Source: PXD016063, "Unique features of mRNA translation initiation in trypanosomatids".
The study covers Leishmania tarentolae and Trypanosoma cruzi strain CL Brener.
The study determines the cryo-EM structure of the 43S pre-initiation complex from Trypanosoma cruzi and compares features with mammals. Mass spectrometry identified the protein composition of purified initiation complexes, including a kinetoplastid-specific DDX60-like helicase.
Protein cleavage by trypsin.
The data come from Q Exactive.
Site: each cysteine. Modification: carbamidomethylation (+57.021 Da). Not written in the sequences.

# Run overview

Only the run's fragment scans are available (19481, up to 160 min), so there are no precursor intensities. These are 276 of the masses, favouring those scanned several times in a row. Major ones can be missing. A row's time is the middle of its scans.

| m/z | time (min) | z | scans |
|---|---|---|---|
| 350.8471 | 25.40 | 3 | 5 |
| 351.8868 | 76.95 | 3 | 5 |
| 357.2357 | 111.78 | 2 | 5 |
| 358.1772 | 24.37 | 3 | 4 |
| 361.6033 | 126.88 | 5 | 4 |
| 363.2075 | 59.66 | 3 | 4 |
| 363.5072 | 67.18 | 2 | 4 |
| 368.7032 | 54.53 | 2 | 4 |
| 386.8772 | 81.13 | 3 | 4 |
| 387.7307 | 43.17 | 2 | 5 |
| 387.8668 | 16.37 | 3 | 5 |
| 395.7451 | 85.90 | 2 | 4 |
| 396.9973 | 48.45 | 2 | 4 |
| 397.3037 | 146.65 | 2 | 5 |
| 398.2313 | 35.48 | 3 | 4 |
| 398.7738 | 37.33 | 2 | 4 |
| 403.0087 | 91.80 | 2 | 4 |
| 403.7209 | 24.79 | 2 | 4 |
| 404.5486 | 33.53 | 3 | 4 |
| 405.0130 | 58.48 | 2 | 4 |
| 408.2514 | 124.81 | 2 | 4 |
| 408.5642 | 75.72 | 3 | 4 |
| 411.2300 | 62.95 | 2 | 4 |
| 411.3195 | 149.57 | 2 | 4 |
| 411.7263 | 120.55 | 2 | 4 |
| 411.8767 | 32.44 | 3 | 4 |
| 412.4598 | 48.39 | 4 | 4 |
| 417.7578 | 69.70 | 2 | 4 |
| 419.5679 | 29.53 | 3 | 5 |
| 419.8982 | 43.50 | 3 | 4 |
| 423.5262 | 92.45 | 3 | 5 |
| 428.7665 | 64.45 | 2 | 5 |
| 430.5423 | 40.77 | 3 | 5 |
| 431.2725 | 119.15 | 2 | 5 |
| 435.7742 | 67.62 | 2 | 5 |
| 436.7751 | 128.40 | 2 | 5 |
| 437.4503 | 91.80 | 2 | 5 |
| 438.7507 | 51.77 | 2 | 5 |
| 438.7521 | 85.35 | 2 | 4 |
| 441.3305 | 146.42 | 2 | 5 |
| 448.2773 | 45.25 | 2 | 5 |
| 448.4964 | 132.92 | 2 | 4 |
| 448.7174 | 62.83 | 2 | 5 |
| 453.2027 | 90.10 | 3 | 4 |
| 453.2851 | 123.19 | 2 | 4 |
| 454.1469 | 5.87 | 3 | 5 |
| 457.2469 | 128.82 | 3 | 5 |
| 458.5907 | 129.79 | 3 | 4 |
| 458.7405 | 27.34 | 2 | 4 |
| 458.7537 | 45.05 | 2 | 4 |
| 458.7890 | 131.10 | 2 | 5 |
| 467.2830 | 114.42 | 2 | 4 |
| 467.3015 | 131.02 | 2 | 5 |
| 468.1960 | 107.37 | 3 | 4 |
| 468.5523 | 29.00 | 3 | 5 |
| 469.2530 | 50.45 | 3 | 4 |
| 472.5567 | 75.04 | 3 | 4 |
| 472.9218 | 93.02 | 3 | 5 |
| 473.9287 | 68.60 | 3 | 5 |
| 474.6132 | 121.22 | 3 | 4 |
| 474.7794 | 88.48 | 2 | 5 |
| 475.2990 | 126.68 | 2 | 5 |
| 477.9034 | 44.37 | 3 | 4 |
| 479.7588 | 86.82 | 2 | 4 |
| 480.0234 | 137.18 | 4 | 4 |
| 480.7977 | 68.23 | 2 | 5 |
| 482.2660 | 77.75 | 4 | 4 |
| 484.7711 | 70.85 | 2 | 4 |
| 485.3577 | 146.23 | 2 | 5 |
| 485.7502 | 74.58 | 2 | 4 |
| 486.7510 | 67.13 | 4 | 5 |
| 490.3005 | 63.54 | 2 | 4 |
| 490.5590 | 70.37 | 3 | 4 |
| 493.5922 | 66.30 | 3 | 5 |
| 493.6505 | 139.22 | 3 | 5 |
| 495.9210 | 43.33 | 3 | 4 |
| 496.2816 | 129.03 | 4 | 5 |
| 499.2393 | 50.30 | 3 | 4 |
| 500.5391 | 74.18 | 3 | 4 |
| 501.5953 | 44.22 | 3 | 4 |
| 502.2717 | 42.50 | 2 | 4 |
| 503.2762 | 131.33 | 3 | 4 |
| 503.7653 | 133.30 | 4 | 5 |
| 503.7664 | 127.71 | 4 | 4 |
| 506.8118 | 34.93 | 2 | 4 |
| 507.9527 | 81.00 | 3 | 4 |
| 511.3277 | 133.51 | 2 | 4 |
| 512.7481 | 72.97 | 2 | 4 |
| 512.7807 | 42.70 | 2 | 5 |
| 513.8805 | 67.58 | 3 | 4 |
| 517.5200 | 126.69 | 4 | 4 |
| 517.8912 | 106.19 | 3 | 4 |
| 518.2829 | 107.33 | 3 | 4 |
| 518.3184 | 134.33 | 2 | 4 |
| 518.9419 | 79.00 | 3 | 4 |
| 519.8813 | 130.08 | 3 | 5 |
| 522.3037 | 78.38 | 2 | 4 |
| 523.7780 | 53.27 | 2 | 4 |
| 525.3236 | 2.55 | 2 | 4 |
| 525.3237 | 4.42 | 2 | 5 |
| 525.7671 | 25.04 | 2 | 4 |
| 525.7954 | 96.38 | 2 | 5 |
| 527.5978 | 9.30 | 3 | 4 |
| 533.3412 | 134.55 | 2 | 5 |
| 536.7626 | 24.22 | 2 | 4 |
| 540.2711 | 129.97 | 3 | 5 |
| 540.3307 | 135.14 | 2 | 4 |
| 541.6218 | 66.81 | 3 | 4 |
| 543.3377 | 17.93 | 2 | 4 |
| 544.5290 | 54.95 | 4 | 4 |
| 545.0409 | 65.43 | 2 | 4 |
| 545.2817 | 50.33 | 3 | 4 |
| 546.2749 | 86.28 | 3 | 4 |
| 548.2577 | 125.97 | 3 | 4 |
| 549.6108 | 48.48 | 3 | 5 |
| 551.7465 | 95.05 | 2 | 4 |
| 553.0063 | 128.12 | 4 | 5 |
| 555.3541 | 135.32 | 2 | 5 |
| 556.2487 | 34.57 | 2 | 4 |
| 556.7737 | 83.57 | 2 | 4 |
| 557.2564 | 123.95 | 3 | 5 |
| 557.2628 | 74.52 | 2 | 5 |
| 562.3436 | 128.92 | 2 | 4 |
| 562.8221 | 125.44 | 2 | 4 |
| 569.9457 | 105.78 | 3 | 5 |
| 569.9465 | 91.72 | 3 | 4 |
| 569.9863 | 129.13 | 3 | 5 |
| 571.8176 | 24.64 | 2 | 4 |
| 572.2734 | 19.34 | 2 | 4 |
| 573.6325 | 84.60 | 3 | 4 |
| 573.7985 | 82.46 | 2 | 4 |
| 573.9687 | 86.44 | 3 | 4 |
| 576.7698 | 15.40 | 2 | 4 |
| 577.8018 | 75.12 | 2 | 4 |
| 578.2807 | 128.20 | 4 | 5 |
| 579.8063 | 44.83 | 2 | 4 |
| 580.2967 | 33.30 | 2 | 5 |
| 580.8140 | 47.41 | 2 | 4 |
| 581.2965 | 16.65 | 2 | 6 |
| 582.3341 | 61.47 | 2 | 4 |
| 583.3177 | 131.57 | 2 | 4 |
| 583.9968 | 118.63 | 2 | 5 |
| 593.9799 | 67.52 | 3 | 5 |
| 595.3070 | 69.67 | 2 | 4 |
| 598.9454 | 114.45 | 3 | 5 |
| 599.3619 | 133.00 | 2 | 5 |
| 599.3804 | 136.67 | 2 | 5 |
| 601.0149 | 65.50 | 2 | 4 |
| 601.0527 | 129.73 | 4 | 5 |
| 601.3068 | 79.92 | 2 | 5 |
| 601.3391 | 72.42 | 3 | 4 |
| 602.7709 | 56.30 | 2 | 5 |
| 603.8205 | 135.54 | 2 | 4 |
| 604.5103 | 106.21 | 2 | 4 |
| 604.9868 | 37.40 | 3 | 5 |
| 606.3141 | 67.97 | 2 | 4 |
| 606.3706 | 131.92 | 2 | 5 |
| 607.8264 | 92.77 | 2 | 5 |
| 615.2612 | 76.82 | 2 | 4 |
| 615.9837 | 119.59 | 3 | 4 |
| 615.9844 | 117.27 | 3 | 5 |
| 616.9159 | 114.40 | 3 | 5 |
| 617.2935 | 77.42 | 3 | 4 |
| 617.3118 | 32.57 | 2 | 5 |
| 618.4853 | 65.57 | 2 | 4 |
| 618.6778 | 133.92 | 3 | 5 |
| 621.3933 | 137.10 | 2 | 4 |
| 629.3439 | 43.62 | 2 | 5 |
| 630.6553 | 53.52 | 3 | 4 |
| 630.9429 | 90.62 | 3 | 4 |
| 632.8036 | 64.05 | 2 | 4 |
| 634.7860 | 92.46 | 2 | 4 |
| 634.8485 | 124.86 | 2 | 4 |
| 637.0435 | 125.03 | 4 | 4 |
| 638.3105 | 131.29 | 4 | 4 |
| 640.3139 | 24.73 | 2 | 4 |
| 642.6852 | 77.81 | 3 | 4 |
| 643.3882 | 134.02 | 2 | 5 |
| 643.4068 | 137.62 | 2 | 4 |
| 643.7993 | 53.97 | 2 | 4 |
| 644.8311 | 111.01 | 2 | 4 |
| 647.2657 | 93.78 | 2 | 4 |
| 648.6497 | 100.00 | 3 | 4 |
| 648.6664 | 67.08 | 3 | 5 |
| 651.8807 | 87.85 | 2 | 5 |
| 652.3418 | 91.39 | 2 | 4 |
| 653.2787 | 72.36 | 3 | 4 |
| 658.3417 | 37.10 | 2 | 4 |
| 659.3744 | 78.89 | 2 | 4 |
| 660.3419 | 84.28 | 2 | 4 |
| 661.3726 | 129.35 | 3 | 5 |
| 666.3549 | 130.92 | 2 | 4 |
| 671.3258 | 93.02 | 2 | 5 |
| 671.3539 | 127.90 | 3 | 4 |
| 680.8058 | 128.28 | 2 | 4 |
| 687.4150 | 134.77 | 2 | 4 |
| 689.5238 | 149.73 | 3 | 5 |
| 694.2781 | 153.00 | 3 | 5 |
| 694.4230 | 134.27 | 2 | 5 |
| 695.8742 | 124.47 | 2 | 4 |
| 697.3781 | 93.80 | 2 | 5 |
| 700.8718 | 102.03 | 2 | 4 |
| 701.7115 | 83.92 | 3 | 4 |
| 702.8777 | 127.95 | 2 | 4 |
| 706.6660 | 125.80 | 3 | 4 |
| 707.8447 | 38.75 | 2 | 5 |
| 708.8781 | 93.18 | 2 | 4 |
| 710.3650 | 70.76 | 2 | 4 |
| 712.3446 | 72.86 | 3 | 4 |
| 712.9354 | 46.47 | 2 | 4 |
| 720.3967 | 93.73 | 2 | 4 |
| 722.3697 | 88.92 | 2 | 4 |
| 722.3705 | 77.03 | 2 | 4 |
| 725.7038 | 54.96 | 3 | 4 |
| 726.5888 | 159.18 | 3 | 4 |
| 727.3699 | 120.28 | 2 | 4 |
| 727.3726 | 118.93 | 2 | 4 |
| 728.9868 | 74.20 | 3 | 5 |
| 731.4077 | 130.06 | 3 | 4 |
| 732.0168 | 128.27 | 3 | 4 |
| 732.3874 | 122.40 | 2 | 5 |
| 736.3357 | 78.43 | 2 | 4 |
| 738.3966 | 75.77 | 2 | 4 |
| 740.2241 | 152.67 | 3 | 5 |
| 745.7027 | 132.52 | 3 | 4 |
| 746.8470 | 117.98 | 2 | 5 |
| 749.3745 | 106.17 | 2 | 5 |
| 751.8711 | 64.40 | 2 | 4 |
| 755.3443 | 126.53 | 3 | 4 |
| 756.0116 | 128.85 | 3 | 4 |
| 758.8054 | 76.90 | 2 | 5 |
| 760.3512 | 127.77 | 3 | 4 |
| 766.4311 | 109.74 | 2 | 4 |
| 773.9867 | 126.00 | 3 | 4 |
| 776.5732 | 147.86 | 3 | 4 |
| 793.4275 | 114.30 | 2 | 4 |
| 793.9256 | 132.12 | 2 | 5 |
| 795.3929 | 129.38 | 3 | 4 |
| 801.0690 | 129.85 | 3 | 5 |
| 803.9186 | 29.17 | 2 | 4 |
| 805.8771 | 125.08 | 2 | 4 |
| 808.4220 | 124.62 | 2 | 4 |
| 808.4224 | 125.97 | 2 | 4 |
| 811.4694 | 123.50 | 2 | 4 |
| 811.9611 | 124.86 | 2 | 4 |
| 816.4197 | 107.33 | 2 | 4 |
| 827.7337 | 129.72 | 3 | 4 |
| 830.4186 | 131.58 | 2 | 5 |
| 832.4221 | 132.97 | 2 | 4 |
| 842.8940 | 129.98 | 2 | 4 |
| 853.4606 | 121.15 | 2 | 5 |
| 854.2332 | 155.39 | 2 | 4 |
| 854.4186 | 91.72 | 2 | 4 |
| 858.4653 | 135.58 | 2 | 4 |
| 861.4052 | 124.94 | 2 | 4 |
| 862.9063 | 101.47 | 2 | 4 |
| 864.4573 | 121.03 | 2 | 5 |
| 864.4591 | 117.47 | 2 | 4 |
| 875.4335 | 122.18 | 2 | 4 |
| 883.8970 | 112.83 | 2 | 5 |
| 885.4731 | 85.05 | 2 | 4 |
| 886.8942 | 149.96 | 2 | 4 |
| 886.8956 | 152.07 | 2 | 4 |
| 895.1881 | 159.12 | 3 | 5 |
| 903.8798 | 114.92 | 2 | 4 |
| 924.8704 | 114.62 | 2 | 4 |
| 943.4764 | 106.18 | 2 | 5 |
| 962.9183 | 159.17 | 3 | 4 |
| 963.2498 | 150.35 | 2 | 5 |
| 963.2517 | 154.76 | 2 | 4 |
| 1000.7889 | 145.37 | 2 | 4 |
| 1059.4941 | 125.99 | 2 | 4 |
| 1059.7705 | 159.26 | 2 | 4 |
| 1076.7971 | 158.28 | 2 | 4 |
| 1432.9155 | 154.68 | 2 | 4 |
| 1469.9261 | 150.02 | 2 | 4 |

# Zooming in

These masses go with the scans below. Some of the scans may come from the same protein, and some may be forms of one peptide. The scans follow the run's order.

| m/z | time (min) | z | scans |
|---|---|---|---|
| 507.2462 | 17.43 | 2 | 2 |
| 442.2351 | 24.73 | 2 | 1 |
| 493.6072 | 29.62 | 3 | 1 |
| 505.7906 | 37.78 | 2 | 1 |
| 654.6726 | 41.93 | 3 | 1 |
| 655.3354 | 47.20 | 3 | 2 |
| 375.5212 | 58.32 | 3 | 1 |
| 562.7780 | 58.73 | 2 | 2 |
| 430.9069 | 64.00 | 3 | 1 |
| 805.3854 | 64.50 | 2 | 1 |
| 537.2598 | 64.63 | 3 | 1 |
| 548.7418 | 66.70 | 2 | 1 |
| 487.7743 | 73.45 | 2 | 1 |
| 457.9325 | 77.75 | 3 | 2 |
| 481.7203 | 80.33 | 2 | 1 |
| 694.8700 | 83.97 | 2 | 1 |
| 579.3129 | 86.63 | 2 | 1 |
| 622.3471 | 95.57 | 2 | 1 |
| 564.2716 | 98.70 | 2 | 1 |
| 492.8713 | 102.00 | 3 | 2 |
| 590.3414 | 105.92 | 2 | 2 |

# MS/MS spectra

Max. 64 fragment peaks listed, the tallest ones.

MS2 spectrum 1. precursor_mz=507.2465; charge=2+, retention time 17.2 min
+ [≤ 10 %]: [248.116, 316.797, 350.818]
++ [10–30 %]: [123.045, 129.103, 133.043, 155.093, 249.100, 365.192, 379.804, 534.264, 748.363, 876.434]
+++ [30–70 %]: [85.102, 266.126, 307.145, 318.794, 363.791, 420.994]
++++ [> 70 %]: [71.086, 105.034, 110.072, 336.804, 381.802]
Ions assigned:
307.145	y2 +CK
534.264	y5 +VGA
748.363	y7 +VD
876.434	y8 +Q
266.126	b2 +HQ
365.192	b3 +V
129.103	y1-H2O
248.116	b2-H2O
249.100	b2-NH3
110.072	imm. H
133.043	imm. C(cam)
Candidates:
* HQVDVGACK (0.99)

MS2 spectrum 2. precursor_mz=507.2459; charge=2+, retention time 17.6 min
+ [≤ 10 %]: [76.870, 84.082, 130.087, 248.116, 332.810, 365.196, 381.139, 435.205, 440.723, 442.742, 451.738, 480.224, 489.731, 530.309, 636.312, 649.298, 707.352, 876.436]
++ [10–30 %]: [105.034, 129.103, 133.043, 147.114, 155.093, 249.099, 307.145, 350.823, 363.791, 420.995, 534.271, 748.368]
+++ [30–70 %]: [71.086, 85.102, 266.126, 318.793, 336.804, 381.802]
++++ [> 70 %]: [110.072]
Same precursor as scan 1 and at about the same time. The peaks in common include that scan's b2, b3, y2, y5, y7 and y8.
Ions assigned:
147.114	y1 +K
307.145	y2 +C
435.205	y4 +GA
534.271	y5 +V
649.298	y6 +D
748.368	y7 +V
876.436	y8 +Q
266.126	b2 +HQ
365.196	b3 +V
480.224	b4 +D
636.312	b6 +VG
707.352	b7 +A
129.103	y1-H2O
130.087	y1-NH3
248.116	b2-H2O
249.099	b2-NH3
84.082	imm. K-NH3
110.072	imm. H
133.043	imm. C(cam)
Candidates:
* HQVDVGACK (0.99)

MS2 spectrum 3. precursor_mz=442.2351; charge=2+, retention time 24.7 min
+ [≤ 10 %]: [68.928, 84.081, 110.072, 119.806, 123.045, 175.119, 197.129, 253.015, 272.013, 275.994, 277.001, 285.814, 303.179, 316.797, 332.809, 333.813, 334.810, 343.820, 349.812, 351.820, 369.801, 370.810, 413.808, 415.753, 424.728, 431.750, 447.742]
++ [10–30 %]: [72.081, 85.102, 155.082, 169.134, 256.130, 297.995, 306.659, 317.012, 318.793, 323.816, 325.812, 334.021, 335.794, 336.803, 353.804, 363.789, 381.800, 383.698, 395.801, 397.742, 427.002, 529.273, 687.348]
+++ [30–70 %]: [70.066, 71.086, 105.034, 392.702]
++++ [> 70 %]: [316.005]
Ions assigned:
175.119	y1 +R
303.179	y2 +Q
529.273	y4 +PE
687.348	y6 +GT
392.702	y7++ +P
197.129	b2 +VP
306.659	y5-H2O++
383.698	y7-H2O++
169.134	a2
256.130	internal-PGT
70.066	imm. P
72.081	imm. V
Candidates:
* VPGTPEQR (0.95)

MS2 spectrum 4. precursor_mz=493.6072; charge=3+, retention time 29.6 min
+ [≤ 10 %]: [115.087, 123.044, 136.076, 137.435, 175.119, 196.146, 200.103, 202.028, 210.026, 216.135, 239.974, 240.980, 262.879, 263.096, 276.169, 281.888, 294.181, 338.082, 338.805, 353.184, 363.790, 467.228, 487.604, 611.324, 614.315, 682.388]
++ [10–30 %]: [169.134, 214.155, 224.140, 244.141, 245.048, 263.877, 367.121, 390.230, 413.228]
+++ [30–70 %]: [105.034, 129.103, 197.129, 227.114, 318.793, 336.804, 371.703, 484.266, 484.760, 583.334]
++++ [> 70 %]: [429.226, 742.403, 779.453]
Ions assigned:
175.119	y1 +R
276.169	y2 +T
413.228	y3 +H
484.266	y4 +A
583.334	y5 +V
779.453	y7 +PV
390.230	y7++
224.140	b2-H2O
353.184	b3-NH3
467.228	b4-H2O
214.155	a2
487.604	parent-H2O+++
Candidates:
* QLQDSKPVVAHTR (0.99)

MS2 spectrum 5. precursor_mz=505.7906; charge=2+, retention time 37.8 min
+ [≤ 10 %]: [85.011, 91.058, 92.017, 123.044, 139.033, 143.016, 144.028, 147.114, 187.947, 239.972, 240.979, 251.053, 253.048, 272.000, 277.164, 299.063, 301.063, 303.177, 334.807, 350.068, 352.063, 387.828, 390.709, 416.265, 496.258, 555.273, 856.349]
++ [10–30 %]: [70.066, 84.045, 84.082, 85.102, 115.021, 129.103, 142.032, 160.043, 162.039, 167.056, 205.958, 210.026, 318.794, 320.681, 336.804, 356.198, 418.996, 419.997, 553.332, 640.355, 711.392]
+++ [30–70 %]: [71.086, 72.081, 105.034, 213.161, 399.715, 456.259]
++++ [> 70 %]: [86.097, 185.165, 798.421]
Ions assigned:
303.177	y3 +GAR
416.265	y4 +I
277.164	y5++ +H
640.355	y6 +S
320.681	y6++
711.392	y7 +A
356.198	y7++
798.421	y8 +S
399.715	y8++
456.259	y9++ +L
213.161	b2 +VL
390.709	y8-H2O++
185.165	a2
72.081	imm. V
86.097	imm. L/I
Candidates:
* VLSASHIGAR (0.99)

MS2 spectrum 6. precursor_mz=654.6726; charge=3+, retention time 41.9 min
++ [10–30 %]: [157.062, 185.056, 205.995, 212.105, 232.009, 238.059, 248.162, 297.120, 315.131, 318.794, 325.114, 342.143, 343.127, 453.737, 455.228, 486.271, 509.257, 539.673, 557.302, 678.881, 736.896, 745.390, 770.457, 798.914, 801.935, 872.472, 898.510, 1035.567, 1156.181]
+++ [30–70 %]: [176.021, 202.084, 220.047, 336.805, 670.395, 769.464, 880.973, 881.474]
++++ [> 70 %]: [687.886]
Ions assigned:
248.162	y2 +TK
486.271	y4 +TH
557.302	y5 +A
670.395	y6 +L
769.464	y7 +V
898.510	y8 +E
1035.567	y9 +H
687.886	y12++ +PNK
745.390	y13++ +D
801.935	y14++ +L
880.973	y16++ +GT
202.084	b2 +SN
881.474	y8-NH3
678.881	y12-H2O++
872.472	y16-NH3++
185.056	b2-NH3
342.143	b4-H2O
343.127	b4-NH3
455.228	b5-H2O
212.105	internal-PN
Candidates:
* SNGTLDPNKHEVLATHTK (0.99)

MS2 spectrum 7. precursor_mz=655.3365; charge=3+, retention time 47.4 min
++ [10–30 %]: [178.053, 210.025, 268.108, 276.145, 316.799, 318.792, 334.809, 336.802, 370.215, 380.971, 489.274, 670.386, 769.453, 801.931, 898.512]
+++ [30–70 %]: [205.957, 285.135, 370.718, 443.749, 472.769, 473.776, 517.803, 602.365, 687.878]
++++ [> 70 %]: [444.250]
Ions assigned:
670.386	y6
769.453	y7 +V
687.878	y12++
801.931	y14++ +LD
Candidates:
* SN(deam)GTLDPNKHEVLATHTK picked at isotope +1 (0.90)

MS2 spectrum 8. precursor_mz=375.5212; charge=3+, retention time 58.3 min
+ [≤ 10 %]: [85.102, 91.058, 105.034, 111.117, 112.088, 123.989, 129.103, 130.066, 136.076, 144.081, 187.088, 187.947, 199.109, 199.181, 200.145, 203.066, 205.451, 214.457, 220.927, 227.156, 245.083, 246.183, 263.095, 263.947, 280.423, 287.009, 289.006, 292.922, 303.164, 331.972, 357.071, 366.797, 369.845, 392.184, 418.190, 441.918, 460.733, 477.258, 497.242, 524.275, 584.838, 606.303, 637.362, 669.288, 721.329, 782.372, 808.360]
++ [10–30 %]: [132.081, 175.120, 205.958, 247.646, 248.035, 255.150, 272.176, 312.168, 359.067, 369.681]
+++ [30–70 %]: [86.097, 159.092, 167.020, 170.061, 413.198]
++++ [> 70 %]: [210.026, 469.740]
Ions assigned:
175.120	y1 +R
247.646	y3++ +YR
312.168	y4++ +E
369.681	y5++ +D
413.198	y6++ +S
469.740	y7++ +I
477.258	y3-NH3
606.303	y4-NH3
303.164	y4-H2O++
721.329	y5-NH3
808.360	y6-NH3
460.733	y7-H2O++
272.176	a2
369.845	parent-NH3+++
203.066	internal-SD
86.097	imm. L/I
112.088	imm. R-NH3
136.076	imm. Y
159.092	imm. W
Candidates:
* WISDEYRR (0.99)

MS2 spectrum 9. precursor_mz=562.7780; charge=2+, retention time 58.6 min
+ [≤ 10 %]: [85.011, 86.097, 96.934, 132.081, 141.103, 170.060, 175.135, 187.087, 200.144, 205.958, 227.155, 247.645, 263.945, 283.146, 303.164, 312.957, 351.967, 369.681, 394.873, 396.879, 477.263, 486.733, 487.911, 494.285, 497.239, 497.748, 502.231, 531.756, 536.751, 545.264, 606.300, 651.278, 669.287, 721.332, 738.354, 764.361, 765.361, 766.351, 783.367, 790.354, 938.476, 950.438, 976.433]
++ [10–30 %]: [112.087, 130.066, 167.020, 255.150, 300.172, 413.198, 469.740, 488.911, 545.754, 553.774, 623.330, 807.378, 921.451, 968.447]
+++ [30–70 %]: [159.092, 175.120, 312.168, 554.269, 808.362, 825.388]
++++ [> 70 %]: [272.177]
Same neutral mass as scan 8, in a different charge state and at about the same time. Recurring here: that scan's y1, y4++, y5++, y6++ and y7++.
Ions assigned:
175.120	y1 +R
494.285	y3 +YR
623.330	y4 +E
312.168	y4++
738.354	y5 +D
369.681	y5++
825.388	y6 +S
413.198	y6++
938.476	y7 +I
469.740	y7++
300.172	b2 +WI
502.231	b4 +SD
950.438	b7 +EYR
477.263	y3-NH3
606.300	y4-NH3
303.164	y4-H2O++
721.332	y5-NH3
807.378	y6-H2O
808.362	y6-NH3
921.451	y7-NH3
272.177	a2
553.774	parent-H2O++
554.269	parent-NH3++
86.097	imm. L/I
112.087	imm. R-NH3
159.092	imm. W
Candidates:
* WISDEYRR (0.99)

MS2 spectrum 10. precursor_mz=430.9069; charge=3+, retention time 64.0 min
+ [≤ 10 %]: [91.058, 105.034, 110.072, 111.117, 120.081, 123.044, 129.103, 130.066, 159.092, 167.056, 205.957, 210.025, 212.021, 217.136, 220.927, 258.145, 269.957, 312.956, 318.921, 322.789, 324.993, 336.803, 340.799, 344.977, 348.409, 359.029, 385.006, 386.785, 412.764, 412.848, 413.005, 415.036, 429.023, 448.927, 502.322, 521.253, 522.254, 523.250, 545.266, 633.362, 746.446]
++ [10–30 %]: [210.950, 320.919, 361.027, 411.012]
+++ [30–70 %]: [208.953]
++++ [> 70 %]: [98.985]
Ions assigned:
502.322	y4
633.362	y5 +M
746.446	y6 +I
545.266	b6
129.103	y1-H2O
258.145	y2-H2O
130.066	y2-NH3++
Candidates:
* KSGGQSIMLIEK (0.90)

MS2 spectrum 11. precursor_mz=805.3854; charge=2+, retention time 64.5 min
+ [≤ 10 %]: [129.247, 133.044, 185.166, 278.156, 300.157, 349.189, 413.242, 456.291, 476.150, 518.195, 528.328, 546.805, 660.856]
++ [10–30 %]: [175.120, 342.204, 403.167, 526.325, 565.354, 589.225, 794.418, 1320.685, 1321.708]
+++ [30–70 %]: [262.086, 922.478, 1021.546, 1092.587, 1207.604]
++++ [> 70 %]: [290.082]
Ions assigned:
175.120	y1 +R
565.354	y4 +KYV
794.418	y6 +ND
922.478	y7 +Q
1021.546	y8 +V
1092.587	y9 +A
1207.604	y10 +D
1320.685	y11 +I
660.856	y11++
290.082	b2 +CE
403.167	b3 +I
518.195	b4 +D
589.225	b5 +A
133.044	a1
262.086	a2
300.157	internal-IDA
Candidates:
* CEIDAVQNDKYVR (0.99)

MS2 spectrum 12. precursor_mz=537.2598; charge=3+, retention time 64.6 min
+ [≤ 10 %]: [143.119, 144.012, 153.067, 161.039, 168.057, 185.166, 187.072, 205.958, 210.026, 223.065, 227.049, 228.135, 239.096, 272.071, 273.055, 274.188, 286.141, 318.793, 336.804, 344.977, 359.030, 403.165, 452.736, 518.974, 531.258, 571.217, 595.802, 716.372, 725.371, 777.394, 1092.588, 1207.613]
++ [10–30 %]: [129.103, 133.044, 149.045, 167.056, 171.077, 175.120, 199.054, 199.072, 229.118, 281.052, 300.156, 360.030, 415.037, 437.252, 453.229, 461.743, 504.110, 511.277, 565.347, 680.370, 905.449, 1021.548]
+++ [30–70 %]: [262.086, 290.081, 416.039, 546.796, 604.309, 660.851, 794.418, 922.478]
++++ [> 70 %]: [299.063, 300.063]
Same neutral mass as scan 11, at another charge and at about the same time. The peaks in common include scan 11's y1, y4, y6, y7, y8, y9, y10 and y11++.
Ions assigned:
175.120	y1 +R
274.188	y2 +V
437.252	y3 +Y
565.347	y4 +K
680.370	y5 +D
794.418	y6 +N
922.478	y7 +Q
461.743	y7++
1021.548	y8 +V
511.277	y8++
1092.588	y9 +A
546.796	y9++
1207.613	y10 +D
604.309	y10++
660.851	y11++ +I
725.371	y12++ +E
290.081	b2 +CE
403.165	b3 +I
777.394	y6-NH3
905.449	y7-NH3
452.736	y7-H2O++
453.229	y7-NH3++
716.372	y12-H2O++
272.071	b2-H2O
571.217	b5-H2O
133.044	a1
262.086	a2
531.258	parent-H2O+++
187.072	internal-DA
228.135	internal-VQ
229.118	internal-ID
286.141	internal-DAV
300.156	internal-IDA
Candidates:
* CEIDAVQNDKYVR (0.99)

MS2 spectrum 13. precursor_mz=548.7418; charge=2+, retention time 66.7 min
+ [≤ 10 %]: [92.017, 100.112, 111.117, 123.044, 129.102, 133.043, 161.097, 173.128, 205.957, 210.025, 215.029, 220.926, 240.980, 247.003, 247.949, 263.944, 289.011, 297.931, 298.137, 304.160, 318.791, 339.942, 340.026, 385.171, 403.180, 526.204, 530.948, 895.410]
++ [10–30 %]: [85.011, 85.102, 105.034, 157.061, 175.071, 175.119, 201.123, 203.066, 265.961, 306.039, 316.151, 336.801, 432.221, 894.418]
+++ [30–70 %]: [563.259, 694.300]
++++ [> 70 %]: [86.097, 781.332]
Ions assigned:
175.119	y1 +R
304.160	y2 +E
432.221	y3 +Q
563.259	y4 +M
694.300	y5 +M
781.332	y6 +S
894.418	y7 +L
203.066	b2 +SD
316.151	b3 +L
403.180	b4 +S
298.137	b3-H2O
385.171	b4-H2O
175.071	a2
173.128	internal-LS-CO
201.123	internal-LS
86.097	imm. L/I
Candidates:
* SDLSMMQER (0.50)
* SDISMMQER (0.50)

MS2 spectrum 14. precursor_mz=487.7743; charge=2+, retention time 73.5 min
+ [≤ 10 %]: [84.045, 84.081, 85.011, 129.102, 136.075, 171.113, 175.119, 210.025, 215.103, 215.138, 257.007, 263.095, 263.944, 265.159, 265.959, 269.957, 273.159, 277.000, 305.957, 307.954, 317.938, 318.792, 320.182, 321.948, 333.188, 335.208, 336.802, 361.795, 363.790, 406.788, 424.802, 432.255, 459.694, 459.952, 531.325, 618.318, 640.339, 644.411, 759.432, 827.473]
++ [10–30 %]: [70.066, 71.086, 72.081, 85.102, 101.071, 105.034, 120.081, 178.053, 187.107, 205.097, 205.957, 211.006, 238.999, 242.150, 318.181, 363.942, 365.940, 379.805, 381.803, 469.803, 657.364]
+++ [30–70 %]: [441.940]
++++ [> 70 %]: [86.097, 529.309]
Ions assigned:
175.119	y1 +R
333.188	y3 +SA
432.255	y4 +V
529.309	y5 +P
265.159	y5++
657.364	y6 +Q
827.473	y8 +GL
205.097	b2 +FG
318.181	b3 +L
640.339	y6-NH3
320.182	y6-H2O++
171.113	internal-GL
187.107	internal-VS
242.150	internal-LQ
70.066	imm. P
72.081	imm. V
84.045	imm. Q-NH3
86.097	imm. L/I
101.071	imm. Q
120.081	imm. F
Candidates:
* FGLQPVSAR (0.99)

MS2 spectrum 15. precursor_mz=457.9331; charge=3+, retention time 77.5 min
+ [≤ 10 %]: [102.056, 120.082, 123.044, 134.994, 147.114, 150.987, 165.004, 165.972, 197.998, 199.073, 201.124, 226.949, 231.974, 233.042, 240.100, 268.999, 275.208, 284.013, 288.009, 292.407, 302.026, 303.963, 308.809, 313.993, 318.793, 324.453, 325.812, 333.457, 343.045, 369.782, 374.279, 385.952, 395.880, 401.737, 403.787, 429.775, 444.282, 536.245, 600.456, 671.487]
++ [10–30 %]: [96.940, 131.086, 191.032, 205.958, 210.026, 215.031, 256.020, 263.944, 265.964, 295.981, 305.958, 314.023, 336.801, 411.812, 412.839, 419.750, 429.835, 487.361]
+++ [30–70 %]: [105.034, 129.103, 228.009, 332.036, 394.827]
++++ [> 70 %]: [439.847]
Ions assigned:
147.114	y1 +K
275.208	y2 +K
374.279	y3 +V
487.361	y4 +L
600.456	y5 +L
671.487	y6 +A
444.282	y8++ +SE
129.103	y1-H2O
240.100	b2-NH3
102.056	imm. E
Candidates:
* QQDLSEALLVKK (0.90)

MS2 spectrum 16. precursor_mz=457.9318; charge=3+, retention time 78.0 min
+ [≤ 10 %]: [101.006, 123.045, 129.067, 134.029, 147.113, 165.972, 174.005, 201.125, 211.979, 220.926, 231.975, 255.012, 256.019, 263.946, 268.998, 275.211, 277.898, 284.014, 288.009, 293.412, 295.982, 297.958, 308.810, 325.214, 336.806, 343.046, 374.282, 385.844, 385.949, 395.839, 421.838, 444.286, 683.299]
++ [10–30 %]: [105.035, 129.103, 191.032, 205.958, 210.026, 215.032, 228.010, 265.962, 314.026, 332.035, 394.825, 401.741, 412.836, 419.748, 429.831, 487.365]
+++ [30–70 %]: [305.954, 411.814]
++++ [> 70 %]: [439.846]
The same precursor as scan 15 and at about the same time. The peaks in common include that scan's y1, y2, y3, y4 and y8++.
Ions assigned:
147.113	y1 +K
275.211	y2 +K
374.282	y3 +V
487.365	y4 +L
444.286	y8++
129.103	y1-H2O
683.299	b6-H2O
Candidates:
* QQDLSEALLVKK (0.90)

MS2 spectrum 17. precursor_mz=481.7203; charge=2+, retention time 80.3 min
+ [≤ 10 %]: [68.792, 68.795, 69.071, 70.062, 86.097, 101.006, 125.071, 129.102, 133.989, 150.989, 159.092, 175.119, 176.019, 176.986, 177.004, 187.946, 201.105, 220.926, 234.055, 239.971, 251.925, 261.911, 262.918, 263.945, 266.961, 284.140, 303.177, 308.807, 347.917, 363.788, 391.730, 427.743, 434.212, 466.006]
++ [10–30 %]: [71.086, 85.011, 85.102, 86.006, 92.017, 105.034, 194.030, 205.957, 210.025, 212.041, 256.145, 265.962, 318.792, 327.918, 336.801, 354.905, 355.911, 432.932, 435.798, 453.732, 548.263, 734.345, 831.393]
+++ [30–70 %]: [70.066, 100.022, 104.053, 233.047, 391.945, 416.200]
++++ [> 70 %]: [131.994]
Ions assigned:
175.119	y1 +R
303.177	y2 +Q
434.212	y3 +M
548.263	y4 +N
734.345	y5 +W
831.393	y6 +P
416.200	y6++
201.105	a2
70.066	imm. P
104.053	imm. M
159.092	imm. W
Candidates:
* MPWNMQR (0.99)

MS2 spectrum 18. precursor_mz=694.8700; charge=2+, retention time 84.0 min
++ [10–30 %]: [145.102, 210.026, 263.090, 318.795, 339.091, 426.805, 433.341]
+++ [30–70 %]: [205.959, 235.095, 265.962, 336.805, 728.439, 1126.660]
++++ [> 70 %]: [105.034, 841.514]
Ions assigned:
728.439	y7
841.514	y8 +L
1126.660	y11 +EGV
263.090	b2 +MM
235.095	a2
Candidates:
* MMEGVLGEKGPLK (0.90)

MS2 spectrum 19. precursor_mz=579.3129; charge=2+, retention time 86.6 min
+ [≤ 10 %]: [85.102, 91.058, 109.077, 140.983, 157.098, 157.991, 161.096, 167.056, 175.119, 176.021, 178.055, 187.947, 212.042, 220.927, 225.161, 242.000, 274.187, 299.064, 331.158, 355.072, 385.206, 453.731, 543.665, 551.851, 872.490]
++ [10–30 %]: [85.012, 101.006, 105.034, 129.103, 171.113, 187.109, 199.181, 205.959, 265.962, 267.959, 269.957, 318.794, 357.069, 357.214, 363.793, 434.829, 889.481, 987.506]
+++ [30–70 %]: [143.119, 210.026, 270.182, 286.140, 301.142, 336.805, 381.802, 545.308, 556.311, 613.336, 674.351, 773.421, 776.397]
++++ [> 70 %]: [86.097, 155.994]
Ions assigned:
175.119	y1 +R
274.187	y2 +V
545.308	y5 +GDV
674.351	y6 +E
773.421	y7 +V
872.490	y8 +V
987.506	y9 +D
171.113	b2 +GL
286.140	b3 +D
385.206	b4 +V
143.119	a2
357.214	a4
86.097	imm. L/I
Candidates:
* GLDVVEGDVVR (0.99)

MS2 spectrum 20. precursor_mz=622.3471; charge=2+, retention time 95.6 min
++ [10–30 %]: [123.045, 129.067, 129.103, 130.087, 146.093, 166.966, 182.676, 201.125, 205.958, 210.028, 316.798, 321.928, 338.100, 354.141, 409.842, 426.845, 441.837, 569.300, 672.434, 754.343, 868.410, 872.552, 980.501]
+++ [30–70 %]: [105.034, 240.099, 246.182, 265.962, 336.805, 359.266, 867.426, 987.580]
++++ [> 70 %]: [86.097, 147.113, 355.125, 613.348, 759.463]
Compared with scan 16, the neutral mass is about 128.09 Da lighter. Shared peaks include that scan's y1. Shifted by that mass: scan 16's y3 to 246.182 (y2 here), y4 to 359.266 (y3 here).
Ions assigned:
147.113	y1 +K
246.182	y2 +V
359.266	y3 +L
672.434	y6 +EAL
759.463	y7 +S
872.552	y8 +L
987.580	y9 +D
129.103	y1-H2O
130.087	y1-NH3
240.099	b2-NH3
354.141	b3-H2O
355.125	b3-NH3
754.343	b7-H2O
867.426	b8-H2O
868.410	b8-NH3
980.501	b9-H2O
613.348	parent-H2O++
201.125	internal-LS
86.097	imm. L/I
Candidates:
* QQDLSEALLVK (0.99)

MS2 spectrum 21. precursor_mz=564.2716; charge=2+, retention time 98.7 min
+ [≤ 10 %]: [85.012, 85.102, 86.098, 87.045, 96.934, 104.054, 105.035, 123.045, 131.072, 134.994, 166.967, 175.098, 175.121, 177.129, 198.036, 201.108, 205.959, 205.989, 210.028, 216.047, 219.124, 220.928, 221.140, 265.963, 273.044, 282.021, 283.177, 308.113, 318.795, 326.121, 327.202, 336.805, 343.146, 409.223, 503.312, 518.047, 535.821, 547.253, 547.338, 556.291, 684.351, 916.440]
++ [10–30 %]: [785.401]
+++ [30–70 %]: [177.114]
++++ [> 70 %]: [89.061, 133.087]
Ions assigned:
175.121	y1 +R
409.223	y3 +FS
556.291	y4 +F
684.351	y6 +GA
785.401	y7 +T
916.440	y8 +M
343.146	b3 +NPM
326.121	b3-NH3
104.054	imm. M
Candidates:
* NPMTGAFFSR (0.90)

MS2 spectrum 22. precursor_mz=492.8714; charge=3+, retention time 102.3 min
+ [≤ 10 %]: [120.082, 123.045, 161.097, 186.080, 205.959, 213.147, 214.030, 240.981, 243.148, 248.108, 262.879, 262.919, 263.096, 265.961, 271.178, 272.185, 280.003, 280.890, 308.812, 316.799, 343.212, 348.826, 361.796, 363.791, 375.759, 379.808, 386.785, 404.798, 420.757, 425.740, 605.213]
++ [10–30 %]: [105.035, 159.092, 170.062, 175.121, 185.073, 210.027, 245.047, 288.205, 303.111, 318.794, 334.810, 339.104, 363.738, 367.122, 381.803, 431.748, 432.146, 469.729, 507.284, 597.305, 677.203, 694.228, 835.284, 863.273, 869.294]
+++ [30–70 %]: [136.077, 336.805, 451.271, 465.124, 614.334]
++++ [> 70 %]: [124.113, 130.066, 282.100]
Ions assigned: none
Candidates: no reliable match

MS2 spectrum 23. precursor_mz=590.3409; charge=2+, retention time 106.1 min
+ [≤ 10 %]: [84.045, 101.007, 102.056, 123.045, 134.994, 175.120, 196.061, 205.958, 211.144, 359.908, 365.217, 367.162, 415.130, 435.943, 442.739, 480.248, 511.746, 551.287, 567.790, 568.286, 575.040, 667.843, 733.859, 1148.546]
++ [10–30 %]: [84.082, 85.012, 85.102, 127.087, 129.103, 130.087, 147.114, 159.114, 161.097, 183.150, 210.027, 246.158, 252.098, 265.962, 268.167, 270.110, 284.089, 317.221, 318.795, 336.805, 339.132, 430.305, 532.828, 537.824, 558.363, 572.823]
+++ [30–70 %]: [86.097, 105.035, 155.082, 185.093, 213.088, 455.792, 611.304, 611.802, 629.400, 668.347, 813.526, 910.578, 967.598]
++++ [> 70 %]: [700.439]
Ions assigned:
147.114	y1 +K
317.221	y3 +GI
430.305	y4 +L
558.363	y5 +Q
629.400	y6 +A
700.439	y7 +A
813.526	y8 +L
910.578	y9 +P
455.792	y9++
967.598	y10 +G
532.828	y11++ +P
213.088	b2 +DP
270.110	b3 +G
367.162	b4 +P
480.248	b5 +L
551.287	b6 +A
129.103	y1-H2O
130.087	y1-NH3
252.098	b3-H2O
185.093	a2
127.087	internal-PG-CO
155.082	internal-PG
183.150	internal-PL-CO
211.144	internal-PL
268.167	internal-GPL
365.217	internal-PGPL
84.045	imm. Q-NH3
84.082	imm. K-NH3
86.097	imm. L/I
Candidates:
* DPGPLAAQLGIK (0.99)

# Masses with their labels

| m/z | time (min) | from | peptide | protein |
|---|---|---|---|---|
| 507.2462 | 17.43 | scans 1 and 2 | HQVDVGACK | PUA domain-containing protein (Q4DC76) |
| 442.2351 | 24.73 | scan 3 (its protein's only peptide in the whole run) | VPGTPEQR | Uncharacterized protein (Q4DSV9) (rests on one peptide) |
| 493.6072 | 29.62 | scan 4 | QLQDSKPVVAHTR | Uncharacterized protein (Q4CSY0) |
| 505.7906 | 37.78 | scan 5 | VLSASHIGAR | PUA domain-containing protein (Q4DC76) |
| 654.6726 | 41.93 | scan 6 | SNGTLDPNKHEVLATHTK | Eukaryotic translation initiation factor 3 subunit 7-like protein, putative (Q4DCN0) |
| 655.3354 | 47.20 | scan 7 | SN(deam)GTLDPNKHEVLATHTK picked at isotope +1 | Eukaryotic translation initiation factor 3 subunit 7-like protein, putative (Q4DCN0) |
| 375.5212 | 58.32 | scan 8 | WISDEYRR | Eukaryotic translation initiation factor 3 subunit 7-like protein, putative (Q4DCN0) |
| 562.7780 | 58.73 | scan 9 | WISDEYRR | Eukaryotic translation initiation factor 3 subunit 7-like protein, putative (Q4DCN0) |
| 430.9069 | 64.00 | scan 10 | KSGGQSIMLIEK | Eukaryotic translation initiation factor 3 subunit 7-like protein, putative (Q4DCN0) |
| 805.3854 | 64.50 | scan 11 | CEIDAVQNDKYVR | Eukaryotic translation initiation factor 3 subunit 7-like protein, putative (Q4DCN0) |
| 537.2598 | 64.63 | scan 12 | CEIDAVQNDKYVR | Eukaryotic translation initiation factor 3 subunit 7-like protein, putative (Q4DCN0) |
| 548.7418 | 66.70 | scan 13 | SDLSMMQER (I or L uncertain) | TRUD domain-containing protein (Q4DUP8) |
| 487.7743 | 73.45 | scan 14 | FGLQPVSAR | Uncharacterized protein (Q4CSY0) |
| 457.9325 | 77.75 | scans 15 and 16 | QQDLSEALLVKK | Eukaryotic translation initiation factor 3 subunit 7-like protein, putative (Q4DCN0) |
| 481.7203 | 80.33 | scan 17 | MPWNMQR | Uncharacterized protein (Q4CSY0) |
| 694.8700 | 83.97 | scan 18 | MMEGVLGEKGPLK | Uncharacterized protein (Q4CSY0) |
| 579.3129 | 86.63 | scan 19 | GLDVVEGDVVR | TRUD domain-containing protein (Q4DUP8) |
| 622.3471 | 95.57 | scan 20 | QQDLSEALLVK | Eukaryotic translation initiation factor 3 subunit 7-like protein, putative (Q4DCN0) |
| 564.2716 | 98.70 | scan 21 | NPMTGAFFSR | TRUD domain-containing protein (Q4DUP8) |
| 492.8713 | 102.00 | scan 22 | unknown | - |
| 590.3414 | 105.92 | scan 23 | DPGPLAAQLGIK | Eukaryotic translation initiation factor 3 subunit 7-like protein, putative (Q4DCN0) |

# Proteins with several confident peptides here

- Scans 1, 2 and 5: 2 peptides of PUA domain-containing protein (Tc00.1047053506777.20, Q4DC76, Trypanosoma cruzi). These scans cover residues 102-110 and 187-196 of its 196 residues.
- Scans 4, 14, 17 and 18: 4 peptides of Uncharacterized protein (Tc00.1047053407477.60, Q4CSY0, Trypanosoma cruzi). These scans cover residues 211-223, 269-281 and 289-304 of its 310 residues.
- Scans 6, 7, 8, 9, 10, 11, 12, 15, 16, 20 and 23: 7 peptides of Eukaryotic translation initiation factor 3 subunit 7-like protein, putative (Tc00.1047053506943.160, Q4DCN0, Trypanosoma cruzi). These scans cover residues 333-345, 372-379, 409-438 and 456-478 of its 502 residues.
- Scans 13, 19 and 21: 3 peptides of TRUD domain-containing protein (Tc00.1047053504149.140, Q4DUP8, Trypanosoma cruzi). These scans cover residues 16-25, 397-407 and 523-531 of its 608 residues.